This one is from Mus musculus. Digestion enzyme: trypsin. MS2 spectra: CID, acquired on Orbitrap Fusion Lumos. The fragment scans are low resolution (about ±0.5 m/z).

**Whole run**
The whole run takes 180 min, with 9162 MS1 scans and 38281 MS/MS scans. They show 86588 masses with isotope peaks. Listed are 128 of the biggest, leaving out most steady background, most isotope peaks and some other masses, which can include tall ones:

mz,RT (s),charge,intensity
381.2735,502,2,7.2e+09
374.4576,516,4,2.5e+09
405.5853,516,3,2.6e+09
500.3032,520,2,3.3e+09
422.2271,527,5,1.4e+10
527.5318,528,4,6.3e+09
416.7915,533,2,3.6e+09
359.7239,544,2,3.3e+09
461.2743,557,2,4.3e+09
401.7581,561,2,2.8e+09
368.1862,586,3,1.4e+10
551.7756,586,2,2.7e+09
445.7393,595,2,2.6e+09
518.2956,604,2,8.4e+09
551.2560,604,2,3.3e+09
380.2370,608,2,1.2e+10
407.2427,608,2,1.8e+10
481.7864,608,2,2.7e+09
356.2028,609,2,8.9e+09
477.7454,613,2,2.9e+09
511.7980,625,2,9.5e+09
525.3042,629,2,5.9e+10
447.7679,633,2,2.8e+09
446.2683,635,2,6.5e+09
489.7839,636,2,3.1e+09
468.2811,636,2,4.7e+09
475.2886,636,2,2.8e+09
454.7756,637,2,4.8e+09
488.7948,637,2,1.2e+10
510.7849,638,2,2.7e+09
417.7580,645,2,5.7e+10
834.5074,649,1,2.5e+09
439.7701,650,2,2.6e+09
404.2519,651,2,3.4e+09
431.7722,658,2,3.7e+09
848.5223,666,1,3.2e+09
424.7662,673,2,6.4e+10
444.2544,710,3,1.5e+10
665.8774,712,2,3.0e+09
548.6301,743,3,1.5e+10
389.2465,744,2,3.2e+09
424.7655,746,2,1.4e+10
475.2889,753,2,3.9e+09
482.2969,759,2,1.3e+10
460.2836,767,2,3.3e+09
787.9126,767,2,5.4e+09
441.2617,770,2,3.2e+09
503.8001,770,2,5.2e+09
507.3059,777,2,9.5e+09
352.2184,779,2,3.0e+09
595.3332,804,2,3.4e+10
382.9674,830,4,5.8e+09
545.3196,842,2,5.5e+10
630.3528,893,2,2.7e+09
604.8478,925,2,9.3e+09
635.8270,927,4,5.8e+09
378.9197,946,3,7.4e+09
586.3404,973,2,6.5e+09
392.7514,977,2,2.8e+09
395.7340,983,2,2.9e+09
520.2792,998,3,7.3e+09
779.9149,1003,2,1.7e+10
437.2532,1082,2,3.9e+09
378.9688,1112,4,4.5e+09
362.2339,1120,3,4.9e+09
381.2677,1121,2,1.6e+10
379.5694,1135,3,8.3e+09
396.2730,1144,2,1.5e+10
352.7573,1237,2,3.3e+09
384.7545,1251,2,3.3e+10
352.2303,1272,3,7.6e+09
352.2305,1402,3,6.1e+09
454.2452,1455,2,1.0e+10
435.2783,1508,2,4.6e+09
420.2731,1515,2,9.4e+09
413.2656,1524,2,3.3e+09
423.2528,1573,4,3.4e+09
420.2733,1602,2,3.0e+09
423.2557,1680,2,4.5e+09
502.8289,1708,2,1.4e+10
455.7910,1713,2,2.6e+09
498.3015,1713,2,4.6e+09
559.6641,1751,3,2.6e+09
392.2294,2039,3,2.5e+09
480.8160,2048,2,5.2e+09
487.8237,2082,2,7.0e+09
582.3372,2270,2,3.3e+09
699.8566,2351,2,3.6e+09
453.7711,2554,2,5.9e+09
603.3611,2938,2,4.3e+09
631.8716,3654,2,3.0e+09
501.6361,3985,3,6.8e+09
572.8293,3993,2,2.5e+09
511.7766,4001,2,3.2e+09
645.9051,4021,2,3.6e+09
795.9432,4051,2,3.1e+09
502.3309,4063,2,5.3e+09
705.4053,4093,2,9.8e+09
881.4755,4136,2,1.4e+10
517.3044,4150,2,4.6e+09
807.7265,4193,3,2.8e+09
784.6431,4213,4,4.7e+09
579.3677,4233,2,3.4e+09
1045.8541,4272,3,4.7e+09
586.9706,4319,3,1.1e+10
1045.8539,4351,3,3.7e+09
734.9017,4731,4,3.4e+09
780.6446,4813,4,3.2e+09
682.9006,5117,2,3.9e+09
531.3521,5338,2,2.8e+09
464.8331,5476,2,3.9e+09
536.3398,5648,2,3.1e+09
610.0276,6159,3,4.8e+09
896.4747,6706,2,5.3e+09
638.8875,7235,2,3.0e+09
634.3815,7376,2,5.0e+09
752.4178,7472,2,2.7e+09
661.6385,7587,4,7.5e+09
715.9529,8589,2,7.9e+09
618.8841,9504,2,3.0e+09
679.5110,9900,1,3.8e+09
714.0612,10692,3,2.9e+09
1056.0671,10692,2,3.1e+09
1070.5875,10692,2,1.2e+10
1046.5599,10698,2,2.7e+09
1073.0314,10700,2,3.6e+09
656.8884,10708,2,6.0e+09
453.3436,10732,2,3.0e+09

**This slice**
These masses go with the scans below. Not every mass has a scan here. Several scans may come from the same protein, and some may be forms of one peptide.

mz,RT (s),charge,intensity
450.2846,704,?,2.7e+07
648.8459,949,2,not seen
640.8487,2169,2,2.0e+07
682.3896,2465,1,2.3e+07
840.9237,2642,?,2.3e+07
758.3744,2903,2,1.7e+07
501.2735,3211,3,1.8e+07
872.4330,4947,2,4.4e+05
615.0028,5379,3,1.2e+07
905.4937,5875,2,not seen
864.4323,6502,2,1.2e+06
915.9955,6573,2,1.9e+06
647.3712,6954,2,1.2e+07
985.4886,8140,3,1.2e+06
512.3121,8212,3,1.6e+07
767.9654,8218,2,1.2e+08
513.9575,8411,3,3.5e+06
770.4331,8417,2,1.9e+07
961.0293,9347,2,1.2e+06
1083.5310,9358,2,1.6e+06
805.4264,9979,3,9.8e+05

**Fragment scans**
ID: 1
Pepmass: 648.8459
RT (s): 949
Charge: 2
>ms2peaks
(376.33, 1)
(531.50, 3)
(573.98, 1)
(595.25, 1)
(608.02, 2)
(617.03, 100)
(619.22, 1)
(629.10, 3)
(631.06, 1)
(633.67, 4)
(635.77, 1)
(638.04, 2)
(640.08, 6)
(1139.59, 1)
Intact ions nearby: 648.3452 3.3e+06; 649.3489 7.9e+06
Shortlist:
#1 (+229.16)-TAEM(+15.99)NEK(+229.16) (0.90)
Peaks accounted for: 376.33 (y1); 531.50 (b3); 640.08 (precursor-H2O²⁺)

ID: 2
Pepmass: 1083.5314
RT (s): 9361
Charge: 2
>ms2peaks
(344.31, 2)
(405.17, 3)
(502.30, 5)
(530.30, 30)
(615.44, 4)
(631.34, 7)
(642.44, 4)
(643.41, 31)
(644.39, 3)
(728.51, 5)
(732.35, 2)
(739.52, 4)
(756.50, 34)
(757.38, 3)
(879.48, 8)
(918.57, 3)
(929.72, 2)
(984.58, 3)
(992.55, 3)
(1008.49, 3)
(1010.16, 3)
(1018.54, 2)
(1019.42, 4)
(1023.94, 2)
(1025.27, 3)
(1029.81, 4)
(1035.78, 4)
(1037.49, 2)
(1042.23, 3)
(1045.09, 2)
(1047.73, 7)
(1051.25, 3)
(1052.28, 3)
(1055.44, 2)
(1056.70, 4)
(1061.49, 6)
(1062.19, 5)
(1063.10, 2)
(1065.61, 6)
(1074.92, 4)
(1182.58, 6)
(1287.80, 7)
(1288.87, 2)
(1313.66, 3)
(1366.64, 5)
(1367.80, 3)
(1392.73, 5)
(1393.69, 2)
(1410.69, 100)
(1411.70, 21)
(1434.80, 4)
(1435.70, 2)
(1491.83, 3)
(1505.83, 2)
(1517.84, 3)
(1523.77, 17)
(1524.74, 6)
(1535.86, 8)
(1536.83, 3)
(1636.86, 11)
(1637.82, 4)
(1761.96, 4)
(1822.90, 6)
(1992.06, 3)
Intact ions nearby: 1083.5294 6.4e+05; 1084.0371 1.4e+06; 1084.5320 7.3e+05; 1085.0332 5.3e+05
Shortlist:
#1 (+229.16)-NGEIIPMSSEFTPETER (0.99)
Peaks accounted for: 344.31 (b1); 405.17 (y3); 502.30 (a3); 530.30 (b3); 615.44 (a4); 631.34 (y5); 643.41 (b4); 644.39 (b4 isotope); 728.51 (a5); 732.35 (y6); 739.52 (b5-NH3); 756.50 (b5); 757.38 (b5 isotope); 879.48 (y7); 984.58 (b7); 1008.49 (y8); 1182.58 (y10); 1287.80 (b10); 1288.87 (b10 isotope); 1313.66 (y11); 1392.73 (y12-H2O); 1410.69 (y12); 1411.70 (y12 isotope); 1434.80 (b11); 1435.70 (b11 isotope); 1505.83 (y13-H2O); 1517.84 (b12-H2O); 1523.77 (y13); 1524.74 (y13 isotope); 1535.86 (b12); 1536.83 (b12 isotope); 1636.86 (y14); 1637.82 (y14 isotope); 1761.96 (b14); 1822.90 (y16); 1992.06 (b16)

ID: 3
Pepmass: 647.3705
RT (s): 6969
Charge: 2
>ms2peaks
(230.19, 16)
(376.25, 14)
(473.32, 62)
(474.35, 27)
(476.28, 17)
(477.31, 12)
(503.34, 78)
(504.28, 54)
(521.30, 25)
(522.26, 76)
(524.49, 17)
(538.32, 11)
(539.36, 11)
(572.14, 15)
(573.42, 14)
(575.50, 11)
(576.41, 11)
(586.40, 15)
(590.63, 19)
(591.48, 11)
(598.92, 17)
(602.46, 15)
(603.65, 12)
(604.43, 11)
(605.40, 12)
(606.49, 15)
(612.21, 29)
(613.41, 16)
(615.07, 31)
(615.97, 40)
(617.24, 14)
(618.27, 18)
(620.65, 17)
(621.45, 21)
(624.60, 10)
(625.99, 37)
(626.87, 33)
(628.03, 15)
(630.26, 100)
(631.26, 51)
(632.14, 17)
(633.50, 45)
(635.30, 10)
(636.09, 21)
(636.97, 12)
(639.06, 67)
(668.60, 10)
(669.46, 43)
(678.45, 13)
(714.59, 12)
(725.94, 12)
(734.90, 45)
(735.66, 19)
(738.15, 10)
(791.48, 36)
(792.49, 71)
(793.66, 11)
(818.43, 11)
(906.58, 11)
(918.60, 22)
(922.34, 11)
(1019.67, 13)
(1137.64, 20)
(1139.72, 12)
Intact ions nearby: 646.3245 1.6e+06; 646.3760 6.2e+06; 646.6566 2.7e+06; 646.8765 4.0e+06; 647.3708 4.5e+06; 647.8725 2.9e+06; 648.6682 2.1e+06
Shortlist:
#1 (+229.16)-FVVTDGGITR (0.30)
#2 (+229.16)-GRM(+15.99)AGAEK(+229.16) (0.10)
More than one peptide fits the precursor and some of the fragments.
Peaks accounted for, taking the likeliest candidate: 476.28 (b2); 503.34 (y5); 575.50 (b3); 618.27 (y6); 791.48 (b5); 818.43 (y8)

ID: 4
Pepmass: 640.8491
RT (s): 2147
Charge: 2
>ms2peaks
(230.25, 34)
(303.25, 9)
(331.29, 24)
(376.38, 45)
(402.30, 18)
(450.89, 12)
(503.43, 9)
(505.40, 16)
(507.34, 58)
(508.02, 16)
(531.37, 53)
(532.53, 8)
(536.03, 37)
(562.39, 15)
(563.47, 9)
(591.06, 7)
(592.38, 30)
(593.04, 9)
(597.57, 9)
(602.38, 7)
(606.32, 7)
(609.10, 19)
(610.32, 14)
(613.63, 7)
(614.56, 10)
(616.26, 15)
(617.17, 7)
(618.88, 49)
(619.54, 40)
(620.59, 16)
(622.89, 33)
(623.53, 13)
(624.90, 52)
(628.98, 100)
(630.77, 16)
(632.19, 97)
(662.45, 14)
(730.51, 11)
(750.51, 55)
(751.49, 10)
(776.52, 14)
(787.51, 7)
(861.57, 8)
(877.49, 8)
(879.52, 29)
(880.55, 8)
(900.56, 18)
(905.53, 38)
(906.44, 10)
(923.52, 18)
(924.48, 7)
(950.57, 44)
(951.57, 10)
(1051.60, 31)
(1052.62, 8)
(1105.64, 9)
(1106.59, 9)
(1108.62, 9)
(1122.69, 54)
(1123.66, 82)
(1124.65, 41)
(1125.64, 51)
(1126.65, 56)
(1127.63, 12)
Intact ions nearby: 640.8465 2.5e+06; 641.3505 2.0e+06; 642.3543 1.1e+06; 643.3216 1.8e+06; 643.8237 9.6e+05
Shortlist:
#1 (+229.16)-TAEMNEK(+229.16) (0.99)
Peaks accounted for: 303.25 (a1); 331.29 (b1); 376.38 (y1); 402.30 (b2); 503.43 (a3); 505.40 (y2); 531.37 (b3); 532.53 (b3 isotope); 602.38 (y3-NH3); 619.54 (y3); 620.59 (y3 isotope); 632.19 (precursor-H2O²⁺); 662.45 (b4); 750.51 (y4); 751.49 (y4 isotope); 776.52 (b5); 861.57 (y5-H2O); 877.49 (a6); 879.52 (y5); 880.55 (y5 isotope); 905.53 (b6); 906.44 (b6 isotope); 950.57 (y6); 951.57 (y6 isotope)

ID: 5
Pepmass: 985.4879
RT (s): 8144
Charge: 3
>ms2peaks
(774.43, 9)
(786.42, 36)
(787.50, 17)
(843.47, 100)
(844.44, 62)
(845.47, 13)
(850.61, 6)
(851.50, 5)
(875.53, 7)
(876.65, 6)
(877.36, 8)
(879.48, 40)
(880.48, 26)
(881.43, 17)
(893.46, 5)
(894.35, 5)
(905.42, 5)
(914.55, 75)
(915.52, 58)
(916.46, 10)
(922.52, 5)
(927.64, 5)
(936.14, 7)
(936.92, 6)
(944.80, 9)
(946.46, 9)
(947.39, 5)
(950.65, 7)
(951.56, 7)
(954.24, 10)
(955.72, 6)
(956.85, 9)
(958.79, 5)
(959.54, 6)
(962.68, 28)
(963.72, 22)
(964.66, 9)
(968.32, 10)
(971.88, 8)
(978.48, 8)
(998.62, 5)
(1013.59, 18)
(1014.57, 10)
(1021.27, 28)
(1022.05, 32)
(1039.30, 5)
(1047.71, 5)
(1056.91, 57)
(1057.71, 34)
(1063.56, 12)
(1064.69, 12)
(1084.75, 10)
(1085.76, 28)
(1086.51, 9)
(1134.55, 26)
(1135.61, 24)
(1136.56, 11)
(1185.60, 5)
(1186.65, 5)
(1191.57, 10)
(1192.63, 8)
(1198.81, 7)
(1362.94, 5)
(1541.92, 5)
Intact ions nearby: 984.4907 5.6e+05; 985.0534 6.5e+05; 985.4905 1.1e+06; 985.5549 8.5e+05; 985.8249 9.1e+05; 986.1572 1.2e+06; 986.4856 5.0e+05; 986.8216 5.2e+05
Shortlist:
#1 (+229.16)-SM(+15.99)ATSGVVPGGGFM(+15.99)ASATAVAGPEVQTGR (0.90)
Peaks accounted for: 786.42 (y7); 787.50 (y7 isotope); 843.47 (y8); 844.44 (y8 isotope); 879.48 (b7); 880.48 (b7 isotope); 914.55 (y9); 936.14 (b18²⁺); 962.68 (b19-H2O²⁺); 978.48 (b8); 1013.59 (y10); 1014.57 (y10 isotope); 1021.27 (b20²⁺); 1056.91 (b21²⁺); 1084.75 (y11); 1185.60 (y12)

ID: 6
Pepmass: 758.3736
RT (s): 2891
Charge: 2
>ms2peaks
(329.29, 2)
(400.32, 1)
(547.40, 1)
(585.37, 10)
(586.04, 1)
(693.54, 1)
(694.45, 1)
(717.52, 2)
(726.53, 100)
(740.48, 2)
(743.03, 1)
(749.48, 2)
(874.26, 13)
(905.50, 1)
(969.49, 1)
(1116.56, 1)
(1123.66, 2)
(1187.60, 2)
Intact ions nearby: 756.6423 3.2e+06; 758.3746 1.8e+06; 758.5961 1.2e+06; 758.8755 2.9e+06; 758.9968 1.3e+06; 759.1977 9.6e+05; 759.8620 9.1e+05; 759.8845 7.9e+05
Shortlist:
#1 (+229.16)-VAFSSGSM(+15.99)SGGAGR (0.60)
Peaks accounted for: 329.29 (b1); 547.40 (b3); 585.37 (y13-H2O²⁺); 1187.60 (y13)

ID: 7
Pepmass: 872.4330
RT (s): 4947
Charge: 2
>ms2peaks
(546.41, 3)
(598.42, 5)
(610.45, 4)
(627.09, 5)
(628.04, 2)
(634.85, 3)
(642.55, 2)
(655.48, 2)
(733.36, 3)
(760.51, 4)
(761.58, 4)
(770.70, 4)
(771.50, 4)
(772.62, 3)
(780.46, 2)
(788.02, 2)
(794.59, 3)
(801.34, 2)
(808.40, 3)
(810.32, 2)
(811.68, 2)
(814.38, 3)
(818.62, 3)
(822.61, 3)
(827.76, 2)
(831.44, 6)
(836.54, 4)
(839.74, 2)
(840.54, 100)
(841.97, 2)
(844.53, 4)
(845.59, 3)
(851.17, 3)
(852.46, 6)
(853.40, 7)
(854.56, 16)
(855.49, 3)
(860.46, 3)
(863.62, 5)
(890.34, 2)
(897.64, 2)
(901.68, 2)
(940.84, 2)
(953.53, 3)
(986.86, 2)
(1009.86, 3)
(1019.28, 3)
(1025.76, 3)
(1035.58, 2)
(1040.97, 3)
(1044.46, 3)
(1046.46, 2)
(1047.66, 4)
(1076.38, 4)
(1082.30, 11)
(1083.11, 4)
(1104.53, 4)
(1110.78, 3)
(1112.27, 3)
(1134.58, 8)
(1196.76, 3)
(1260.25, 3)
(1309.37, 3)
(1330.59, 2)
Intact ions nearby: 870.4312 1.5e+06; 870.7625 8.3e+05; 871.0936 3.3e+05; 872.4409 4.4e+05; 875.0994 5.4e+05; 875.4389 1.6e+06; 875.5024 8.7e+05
Shortlist:
#1 (+229.16)-ALSMEEEDSM(+15.99)K(+229.16) (0.90)
Peaks accounted for: 610.45 (y3); 836.54 (y5-H2O); 854.56 (y5); 855.49 (y5 isotope); 1134.58 (b8); 1330.59 (y9)

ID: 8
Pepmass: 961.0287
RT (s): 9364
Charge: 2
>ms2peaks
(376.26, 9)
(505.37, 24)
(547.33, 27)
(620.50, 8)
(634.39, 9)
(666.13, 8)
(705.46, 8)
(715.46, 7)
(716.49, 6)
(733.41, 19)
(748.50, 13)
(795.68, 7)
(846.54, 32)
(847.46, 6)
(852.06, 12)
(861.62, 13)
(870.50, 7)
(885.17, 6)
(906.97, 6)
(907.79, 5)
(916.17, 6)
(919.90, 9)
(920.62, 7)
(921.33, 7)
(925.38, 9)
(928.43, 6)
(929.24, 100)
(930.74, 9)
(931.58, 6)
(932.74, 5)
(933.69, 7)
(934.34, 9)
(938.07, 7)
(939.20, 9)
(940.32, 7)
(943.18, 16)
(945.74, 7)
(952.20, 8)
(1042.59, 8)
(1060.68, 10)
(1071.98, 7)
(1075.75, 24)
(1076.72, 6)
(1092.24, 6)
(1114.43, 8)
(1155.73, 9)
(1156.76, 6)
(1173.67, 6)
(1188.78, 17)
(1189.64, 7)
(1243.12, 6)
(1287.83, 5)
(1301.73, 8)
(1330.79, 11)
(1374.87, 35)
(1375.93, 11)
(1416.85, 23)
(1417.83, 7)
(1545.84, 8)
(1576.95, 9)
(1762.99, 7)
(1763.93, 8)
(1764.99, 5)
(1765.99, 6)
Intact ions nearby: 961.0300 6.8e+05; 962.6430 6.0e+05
Shortlist:
#1 (+229.16)-DSDSVILTLQDEK(+229.16) (0.99)
Peaks accounted for: 376.26 (y1); 505.37 (y2); 547.33 (b3); 620.50 (y3); 634.39 (b4); 705.46 (a5); 715.46 (b5-H2O); 733.41 (b5); 748.50 (y4); 846.54 (b6); 847.46 (b6 isotope); 861.62 (y5); 945.74 (y6-NH3); 952.20 (precursor-H2O²⁺); 1042.59 (b8-H2O); 1060.68 (b8); 1075.75 (y7); 1076.72 (y7 isotope); 1155.73 (b9-H2O); 1173.67 (b9); 1188.78 (y8); 1189.64 (y8 isotope); 1287.83 (y9); 1301.73 (b10); 1374.87 (y10); 1375.93 (y10 isotope); 1416.85 (b11); 1417.83 (b11 isotope); 1545.84 (b12); 1576.95 (y12)

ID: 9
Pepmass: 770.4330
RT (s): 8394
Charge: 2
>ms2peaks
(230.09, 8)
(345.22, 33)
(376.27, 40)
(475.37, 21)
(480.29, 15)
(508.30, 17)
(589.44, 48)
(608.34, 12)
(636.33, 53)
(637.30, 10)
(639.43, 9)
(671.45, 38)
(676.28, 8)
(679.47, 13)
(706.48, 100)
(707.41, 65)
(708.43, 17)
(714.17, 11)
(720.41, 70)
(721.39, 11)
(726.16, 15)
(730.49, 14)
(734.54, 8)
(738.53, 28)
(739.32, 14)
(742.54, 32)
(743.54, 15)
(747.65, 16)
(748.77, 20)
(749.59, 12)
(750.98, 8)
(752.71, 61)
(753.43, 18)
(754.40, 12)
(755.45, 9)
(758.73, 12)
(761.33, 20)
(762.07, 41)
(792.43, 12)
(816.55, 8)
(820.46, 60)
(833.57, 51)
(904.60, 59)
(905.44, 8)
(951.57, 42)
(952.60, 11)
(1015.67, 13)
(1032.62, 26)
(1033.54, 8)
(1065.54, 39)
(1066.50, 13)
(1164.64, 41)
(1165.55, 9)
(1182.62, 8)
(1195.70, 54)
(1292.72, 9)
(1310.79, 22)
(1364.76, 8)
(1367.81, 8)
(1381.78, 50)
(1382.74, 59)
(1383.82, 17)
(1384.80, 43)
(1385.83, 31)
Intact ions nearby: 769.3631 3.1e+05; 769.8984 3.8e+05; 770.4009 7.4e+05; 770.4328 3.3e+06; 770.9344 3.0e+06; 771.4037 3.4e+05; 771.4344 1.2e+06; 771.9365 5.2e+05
Shortlist:
#1 (+229.16)-DYQALMNVK(+229.16) (0.99)
Peaks accounted for: 345.22 (b1); 376.27 (y1); 475.37 (y2); 480.29 (a2); 508.30 (b2); 589.44 (y3); 608.34 (a3); 636.33 (b3); 637.30 (b3 isotope); 720.41 (y4); 721.39 (y4 isotope); 761.33 (precursor-H2O²⁺); 792.43 (a5); 816.55 (y5-NH3); 820.46 (b5); 833.57 (y5); 904.60 (y6); 905.44 (y6 isotope); 951.57 (b6); 952.60 (b6 isotope); 1015.67 (y7-NH3); 1032.62 (y7); 1033.54 (y7 isotope); 1065.54 (b7); 1066.50 (b7 isotope); 1164.64 (b8); 1165.55 (b8 isotope); 1195.70 (y8)

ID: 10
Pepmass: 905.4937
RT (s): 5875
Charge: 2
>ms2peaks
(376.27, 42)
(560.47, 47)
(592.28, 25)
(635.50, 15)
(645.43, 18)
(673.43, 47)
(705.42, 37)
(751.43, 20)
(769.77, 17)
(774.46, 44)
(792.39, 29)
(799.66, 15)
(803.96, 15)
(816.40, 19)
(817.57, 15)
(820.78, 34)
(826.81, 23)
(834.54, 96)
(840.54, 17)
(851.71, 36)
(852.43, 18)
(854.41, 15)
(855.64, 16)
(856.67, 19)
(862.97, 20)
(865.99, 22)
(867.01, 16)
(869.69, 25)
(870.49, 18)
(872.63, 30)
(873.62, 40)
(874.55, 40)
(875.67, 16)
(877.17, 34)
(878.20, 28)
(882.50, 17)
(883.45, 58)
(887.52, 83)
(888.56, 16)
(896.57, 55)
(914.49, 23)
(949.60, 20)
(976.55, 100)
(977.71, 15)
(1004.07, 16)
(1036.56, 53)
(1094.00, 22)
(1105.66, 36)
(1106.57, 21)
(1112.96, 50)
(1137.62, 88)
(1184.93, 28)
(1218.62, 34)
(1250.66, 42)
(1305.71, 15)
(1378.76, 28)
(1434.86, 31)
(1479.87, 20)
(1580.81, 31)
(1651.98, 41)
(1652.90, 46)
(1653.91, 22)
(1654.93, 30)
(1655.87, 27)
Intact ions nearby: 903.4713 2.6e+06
Shortlist:
#1 (+229.16)-TTQLTSDELSEK(+229.16) (0.99)
Peaks accounted for: 376.27 (y1); 560.47 (b3); 592.28 (y3); 645.43 (a4); 673.43 (b4); 705.42 (y4); 774.46 (b5); 816.40 (y5-H2O); 834.54 (y5); 896.57 (precursor-H2O²⁺); 949.60 (y6); 976.55 (b7); 977.71 (b7 isotope); 1036.56 (y7); 1105.66 (b8); 1106.57 (b8 isotope); 1137.62 (y8); 1218.62 (b9); 1250.66 (y9); 1305.71 (b10); 1378.76 (y10); 1434.86 (b11); 1479.87 (y11)

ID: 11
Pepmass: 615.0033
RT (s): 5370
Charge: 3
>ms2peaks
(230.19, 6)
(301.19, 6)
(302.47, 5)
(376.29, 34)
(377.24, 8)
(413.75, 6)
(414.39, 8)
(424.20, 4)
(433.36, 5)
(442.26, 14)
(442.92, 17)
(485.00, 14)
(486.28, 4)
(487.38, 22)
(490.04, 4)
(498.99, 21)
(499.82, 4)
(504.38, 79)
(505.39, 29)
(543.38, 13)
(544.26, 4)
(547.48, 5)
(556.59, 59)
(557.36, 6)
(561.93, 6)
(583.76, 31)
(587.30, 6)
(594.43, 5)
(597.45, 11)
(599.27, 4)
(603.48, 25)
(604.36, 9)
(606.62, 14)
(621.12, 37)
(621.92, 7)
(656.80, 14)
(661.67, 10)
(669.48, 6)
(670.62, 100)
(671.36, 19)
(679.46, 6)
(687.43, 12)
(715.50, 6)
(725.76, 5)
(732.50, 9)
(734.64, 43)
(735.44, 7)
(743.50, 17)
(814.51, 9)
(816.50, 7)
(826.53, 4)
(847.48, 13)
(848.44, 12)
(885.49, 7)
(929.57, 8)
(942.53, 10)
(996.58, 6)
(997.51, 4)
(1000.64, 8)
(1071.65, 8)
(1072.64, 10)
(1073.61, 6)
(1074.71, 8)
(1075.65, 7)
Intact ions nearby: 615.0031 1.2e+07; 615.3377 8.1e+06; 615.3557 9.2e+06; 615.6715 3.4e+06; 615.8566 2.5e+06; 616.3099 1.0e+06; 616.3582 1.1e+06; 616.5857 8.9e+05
Shortlist:
#1 (+229.16)-GHSLSDGLDEVQK(+229.16) (0.99)
Peaks accounted for: 302.47 (y3²⁺); 376.29 (y1); 377.24 (y1 isotope); 413.75 (b6²⁺); 442.26 (b7²⁺); 486.28 (y2-H2O); 487.38 (y2-NH3); 498.99 (b8²⁺); 504.38 (y2); 505.39 (y2 isotope); 556.59 (b9²⁺); 603.48 (y3); 604.36 (y3 isotope); 621.12 (b10²⁺); 670.62 (b11²⁺); 715.50 (y4-NH3); 732.50 (y4); 734.64 (b12²⁺); 826.53 (b6); 847.48 (y5); 942.53 (y6-H2O); 996.58 (b8); 997.51 (b8 isotope)

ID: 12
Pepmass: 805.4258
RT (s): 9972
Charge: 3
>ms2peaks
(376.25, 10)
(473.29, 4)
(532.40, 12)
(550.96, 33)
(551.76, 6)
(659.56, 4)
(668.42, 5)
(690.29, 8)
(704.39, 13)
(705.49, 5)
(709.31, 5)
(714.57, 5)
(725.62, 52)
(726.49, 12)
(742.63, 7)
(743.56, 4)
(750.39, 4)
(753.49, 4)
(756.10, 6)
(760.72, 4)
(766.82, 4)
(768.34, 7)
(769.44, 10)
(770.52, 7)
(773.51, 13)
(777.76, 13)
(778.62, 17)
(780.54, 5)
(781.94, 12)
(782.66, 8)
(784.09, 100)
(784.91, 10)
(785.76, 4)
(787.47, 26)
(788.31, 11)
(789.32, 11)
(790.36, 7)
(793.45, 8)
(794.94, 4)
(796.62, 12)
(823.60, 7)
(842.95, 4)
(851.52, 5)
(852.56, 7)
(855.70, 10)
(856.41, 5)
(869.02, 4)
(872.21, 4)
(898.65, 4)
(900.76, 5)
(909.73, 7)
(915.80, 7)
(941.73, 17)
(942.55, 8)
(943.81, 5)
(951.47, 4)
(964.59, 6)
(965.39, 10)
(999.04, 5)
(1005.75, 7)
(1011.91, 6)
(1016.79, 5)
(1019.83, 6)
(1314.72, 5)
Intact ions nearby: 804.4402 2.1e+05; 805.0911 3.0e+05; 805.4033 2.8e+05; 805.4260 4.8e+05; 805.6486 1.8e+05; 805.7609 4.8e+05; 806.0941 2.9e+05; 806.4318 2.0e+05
Shortlist:
#1 (+229.16)-RGGILC(+57.02)VDSFDIM(+15.99)GDGVK(+229.16) via the M+1 peak (0.99)
Peaks accounted for: 376.25 (y1); 532.40 (y3); 550.96 (b8²⁺); 704.39 (y5); 705.49 (y5 isotope); 725.62 (b11²⁺); 781.94 (b12²⁺); 851.52 (y6); 855.70 (b13²⁺); 941.73 (b15²⁺); 964.59 (y7)

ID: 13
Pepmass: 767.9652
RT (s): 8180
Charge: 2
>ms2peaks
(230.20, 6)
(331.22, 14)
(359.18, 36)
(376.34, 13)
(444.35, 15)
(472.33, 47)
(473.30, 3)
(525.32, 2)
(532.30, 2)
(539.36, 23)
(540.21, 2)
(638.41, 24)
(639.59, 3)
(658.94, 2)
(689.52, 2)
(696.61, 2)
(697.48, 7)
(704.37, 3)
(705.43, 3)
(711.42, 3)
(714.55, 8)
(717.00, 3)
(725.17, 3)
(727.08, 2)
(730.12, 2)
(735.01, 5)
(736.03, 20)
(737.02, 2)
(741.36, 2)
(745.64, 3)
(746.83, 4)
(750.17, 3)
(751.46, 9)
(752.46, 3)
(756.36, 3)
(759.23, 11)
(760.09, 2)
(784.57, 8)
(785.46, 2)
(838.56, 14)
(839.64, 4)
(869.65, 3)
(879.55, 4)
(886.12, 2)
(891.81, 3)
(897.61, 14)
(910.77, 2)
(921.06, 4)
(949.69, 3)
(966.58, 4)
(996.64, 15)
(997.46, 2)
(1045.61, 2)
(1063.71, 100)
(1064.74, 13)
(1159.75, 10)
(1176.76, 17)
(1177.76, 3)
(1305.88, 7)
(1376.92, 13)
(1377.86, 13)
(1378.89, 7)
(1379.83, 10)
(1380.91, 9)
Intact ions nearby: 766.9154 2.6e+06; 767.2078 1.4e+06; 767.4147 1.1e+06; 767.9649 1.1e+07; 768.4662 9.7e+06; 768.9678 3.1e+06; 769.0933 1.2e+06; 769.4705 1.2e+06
Shortlist:
#1 (+229.16)-ELPQSIVYK(+229.16) (0.99)
Peaks accounted for: 331.22 (a1); 359.18 (b1); 376.34 (y1); 444.35 (a2); 472.33 (b2); 473.30 (b2 isotope); 532.30 (y7²⁺); 539.36 (y2); 540.21 (y2 isotope); 638.41 (y3); 639.59 (y3 isotope); 697.48 (b4); 751.46 (y4); 752.46 (y4 isotope); 759.23 (precursor-H2O²⁺); 784.57 (b5); 785.46 (b5 isotope); 838.56 (y5); 839.64 (y5 isotope); 869.65 (a6); 879.55 (b6-H2O); 897.61 (b6); 949.69 (y6-NH3); 966.58 (y6); 996.64 (b7); 997.46 (b7 isotope); 1045.61 (y7-H2O); 1063.71 (y7); 1064.74 (y7 isotope); 1159.75 (b8); 1176.76 (y8); 1177.76 (y8 isotope)

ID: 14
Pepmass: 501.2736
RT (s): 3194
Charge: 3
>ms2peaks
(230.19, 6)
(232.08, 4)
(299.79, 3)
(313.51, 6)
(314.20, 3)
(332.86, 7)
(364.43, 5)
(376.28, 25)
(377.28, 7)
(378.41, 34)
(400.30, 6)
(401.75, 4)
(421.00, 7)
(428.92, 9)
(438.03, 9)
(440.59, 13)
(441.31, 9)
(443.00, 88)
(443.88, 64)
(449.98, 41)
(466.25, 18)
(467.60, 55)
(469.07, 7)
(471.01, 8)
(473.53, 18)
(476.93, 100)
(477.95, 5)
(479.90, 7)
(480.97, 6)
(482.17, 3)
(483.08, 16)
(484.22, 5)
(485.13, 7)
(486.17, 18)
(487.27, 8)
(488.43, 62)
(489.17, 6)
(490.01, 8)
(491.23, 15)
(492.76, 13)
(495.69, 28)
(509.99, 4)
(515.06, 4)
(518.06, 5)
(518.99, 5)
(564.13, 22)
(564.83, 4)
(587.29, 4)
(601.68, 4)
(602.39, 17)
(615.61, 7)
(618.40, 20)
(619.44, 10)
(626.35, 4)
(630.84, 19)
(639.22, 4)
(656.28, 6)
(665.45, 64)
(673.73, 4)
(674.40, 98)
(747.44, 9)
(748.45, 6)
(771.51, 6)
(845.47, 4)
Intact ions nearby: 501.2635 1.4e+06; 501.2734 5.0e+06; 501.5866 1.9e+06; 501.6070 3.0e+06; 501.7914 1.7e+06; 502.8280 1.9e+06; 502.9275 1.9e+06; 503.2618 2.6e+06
Shortlist:
#1 (+229.16)-VHC(+57.02)EELEK(+229.16) (0.70)
Peaks accounted for: 376.28 (y1); 377.28 (y1 isotope); 378.41 (b4²⁺); 443.00 (b5²⁺); 466.25 (b2); 564.13 (b7²⁺); 587.29 (y7²⁺); 618.40 (y3); 619.44 (y3 isotope); 626.35 (b3); 747.44 (y4)

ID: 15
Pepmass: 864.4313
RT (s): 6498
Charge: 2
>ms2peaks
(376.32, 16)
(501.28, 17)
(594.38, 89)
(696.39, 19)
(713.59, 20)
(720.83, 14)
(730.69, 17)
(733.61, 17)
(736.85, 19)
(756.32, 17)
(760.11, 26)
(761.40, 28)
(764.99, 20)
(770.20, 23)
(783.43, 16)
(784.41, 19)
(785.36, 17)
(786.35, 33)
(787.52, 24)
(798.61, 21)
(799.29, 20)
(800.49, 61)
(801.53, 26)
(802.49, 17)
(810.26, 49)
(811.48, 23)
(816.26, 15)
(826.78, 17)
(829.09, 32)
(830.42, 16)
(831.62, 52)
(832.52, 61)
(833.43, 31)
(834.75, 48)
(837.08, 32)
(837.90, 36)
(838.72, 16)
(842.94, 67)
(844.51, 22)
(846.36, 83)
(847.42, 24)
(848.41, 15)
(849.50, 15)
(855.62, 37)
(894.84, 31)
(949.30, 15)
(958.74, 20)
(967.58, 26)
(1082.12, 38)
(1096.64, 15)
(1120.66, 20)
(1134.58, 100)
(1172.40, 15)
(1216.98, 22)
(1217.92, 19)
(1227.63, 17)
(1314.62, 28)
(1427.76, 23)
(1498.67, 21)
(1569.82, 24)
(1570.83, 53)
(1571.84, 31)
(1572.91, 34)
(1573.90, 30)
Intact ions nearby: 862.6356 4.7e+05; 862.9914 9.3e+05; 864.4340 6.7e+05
Against scan 7, this peptide measures about 16.00 Da lighter. The peaks in common include scan 7's b8. Moved by the same mass: that scan's y3 to 594.38, y9 to 1314.62.
Shortlist:
#1 (+229.16)-ALSMEEEDSMK(+229.16) (0.99)
Peaks accounted for: 376.32 (y1); 501.28 (b3); 594.38 (y3); 761.40 (b5); 855.62 (precursor-H2O²⁺); 967.58 (y6); 1096.64 (y7); 1134.58 (b8); 1227.63 (y8); 1314.62 (y9); 1427.76 (y10)

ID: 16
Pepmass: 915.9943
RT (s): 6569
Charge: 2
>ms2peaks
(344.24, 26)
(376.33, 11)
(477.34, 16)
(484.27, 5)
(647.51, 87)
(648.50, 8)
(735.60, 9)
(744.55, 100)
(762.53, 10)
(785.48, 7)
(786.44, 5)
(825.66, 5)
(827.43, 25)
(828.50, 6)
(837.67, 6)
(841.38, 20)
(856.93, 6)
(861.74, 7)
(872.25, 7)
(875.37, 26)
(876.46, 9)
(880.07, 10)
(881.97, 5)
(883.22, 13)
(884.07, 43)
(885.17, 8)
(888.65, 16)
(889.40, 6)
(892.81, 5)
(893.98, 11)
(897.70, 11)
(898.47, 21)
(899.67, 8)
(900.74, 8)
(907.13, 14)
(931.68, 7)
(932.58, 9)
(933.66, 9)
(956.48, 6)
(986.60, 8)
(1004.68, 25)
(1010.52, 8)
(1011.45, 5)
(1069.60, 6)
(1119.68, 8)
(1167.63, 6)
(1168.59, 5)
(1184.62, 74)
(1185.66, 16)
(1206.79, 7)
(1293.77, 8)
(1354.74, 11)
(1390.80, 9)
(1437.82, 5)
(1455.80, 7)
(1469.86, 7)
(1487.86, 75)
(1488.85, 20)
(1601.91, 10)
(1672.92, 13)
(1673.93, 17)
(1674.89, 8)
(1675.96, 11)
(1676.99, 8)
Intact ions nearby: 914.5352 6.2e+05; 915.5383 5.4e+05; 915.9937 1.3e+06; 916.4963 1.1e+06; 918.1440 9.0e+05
Shortlist:
#1 (+229.16)-NPPSSDELDGITK(+229.16) (0.99)
Peaks accounted for: 344.24 (b1); 376.33 (y1); 477.34 (y2); 647.51 (y4); 648.50 (y4 isotope); 735.60 (y12-H2O²⁺); 744.55 (y12²⁺); 762.53 (y5); 827.43 (b6); 828.50 (b6 isotope); 907.13 (precursor-H2O²⁺); 956.48 (b7); 986.60 (y7-H2O); 1004.68 (y7); 1069.60 (b8); 1119.68 (y8); 1167.63 (b9-NH3); 1168.59 (b9-NH3 isotope); 1184.62 (b9); 1185.66 (b9 isotope); 1206.79 (y9); 1293.77 (y10); 1354.74 (b11); 1390.80 (y11); 1437.82 (b12-H2O); 1455.80 (b12); 1469.86 (y12-H2O); 1487.86 (y12); 1488.85 (y12 isotope)

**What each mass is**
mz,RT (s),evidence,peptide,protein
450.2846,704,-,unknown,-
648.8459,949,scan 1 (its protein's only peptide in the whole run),(+229.16)-TAEM(+15.99)NEK(+229.16),Smarca5 (rests on one peptide)
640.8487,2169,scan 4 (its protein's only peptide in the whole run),(+229.16)-TAEMNEK(+229.16),Smarca5 (rests on one peptide)
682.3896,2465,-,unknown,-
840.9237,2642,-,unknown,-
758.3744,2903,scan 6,(+229.16)-VAFSSGSM(+15.99)SGGAGR (uncertain),"Krt4 (or a close relative), if the peptide is right"
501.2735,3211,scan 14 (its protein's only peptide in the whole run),(+229.16)-VHC(+57.02)EELEK(+229.16) (uncertain),"Hook1, if the peptide is right (rests on one peptide)"
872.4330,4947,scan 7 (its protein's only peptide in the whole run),(+229.16)-ALSMEEEDSM(+15.99)K(+229.16),Mpp4 (rests on one peptide)
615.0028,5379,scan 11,(+229.16)-GHSLSDGLDEVQK(+229.16),Mtx2
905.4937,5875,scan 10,(+229.16)-TTQLTSDELSEK(+229.16),Mtx2
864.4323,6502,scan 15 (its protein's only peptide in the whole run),(+229.16)-ALSMEEEDSMK(+229.16),Mpp4 (rests on one peptide)
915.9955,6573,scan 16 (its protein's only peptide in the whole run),(+229.16)-NPPSSDELDGITK(+229.16),Cog5 (rests on one peptide)
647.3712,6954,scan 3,(+229.16)-FVVTDGGITR (only a guess),"Cacna2d1, if the peptide is right"
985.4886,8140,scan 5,(+229.16)-SM(+15.99)ATSGVVPGGGFM(+15.99)ASATAVAGPEVQTGR,Efemp1
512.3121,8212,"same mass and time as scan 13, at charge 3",(+229.16)-ELPQSIVYK(+229.16),Efemp1
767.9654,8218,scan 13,(+229.16)-ELPQSIVYK(+229.16),Efemp1
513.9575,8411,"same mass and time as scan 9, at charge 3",(+229.16)-DYQALMNVK(+229.16),Krt4 (or a close relative)
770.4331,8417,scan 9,(+229.16)-DYQALMNVK(+229.16),Krt4 (or a close relative)
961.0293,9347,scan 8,(+229.16)-DSDSVILTLQDEK(+229.16),Rabepk
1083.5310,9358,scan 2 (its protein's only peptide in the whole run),(+229.16)-NGEIIPMSSEFTPETER,Ppm1h (rests on one peptide)
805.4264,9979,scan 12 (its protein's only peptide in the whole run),(+229.16)-RGGILC(+57.02)VDSFDIM(+15.99)GDGVK(+229.16) via the M+1 peak,Bbs7 (rests on one peptide)

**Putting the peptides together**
- Scans 5 and 13: 2 peptides of EGF-containing fibulin-like extracellular matrix protein 1 (Efemp1, Q8BPB5). These scans cover residues 106-134 and 388-396 of its 493 residues.
- Scans 10 and 11: 2 peptides of Metaxin-2 (Mtx2, O88441). These scans cover residues 96-108 and 224-235 of its 263 residues.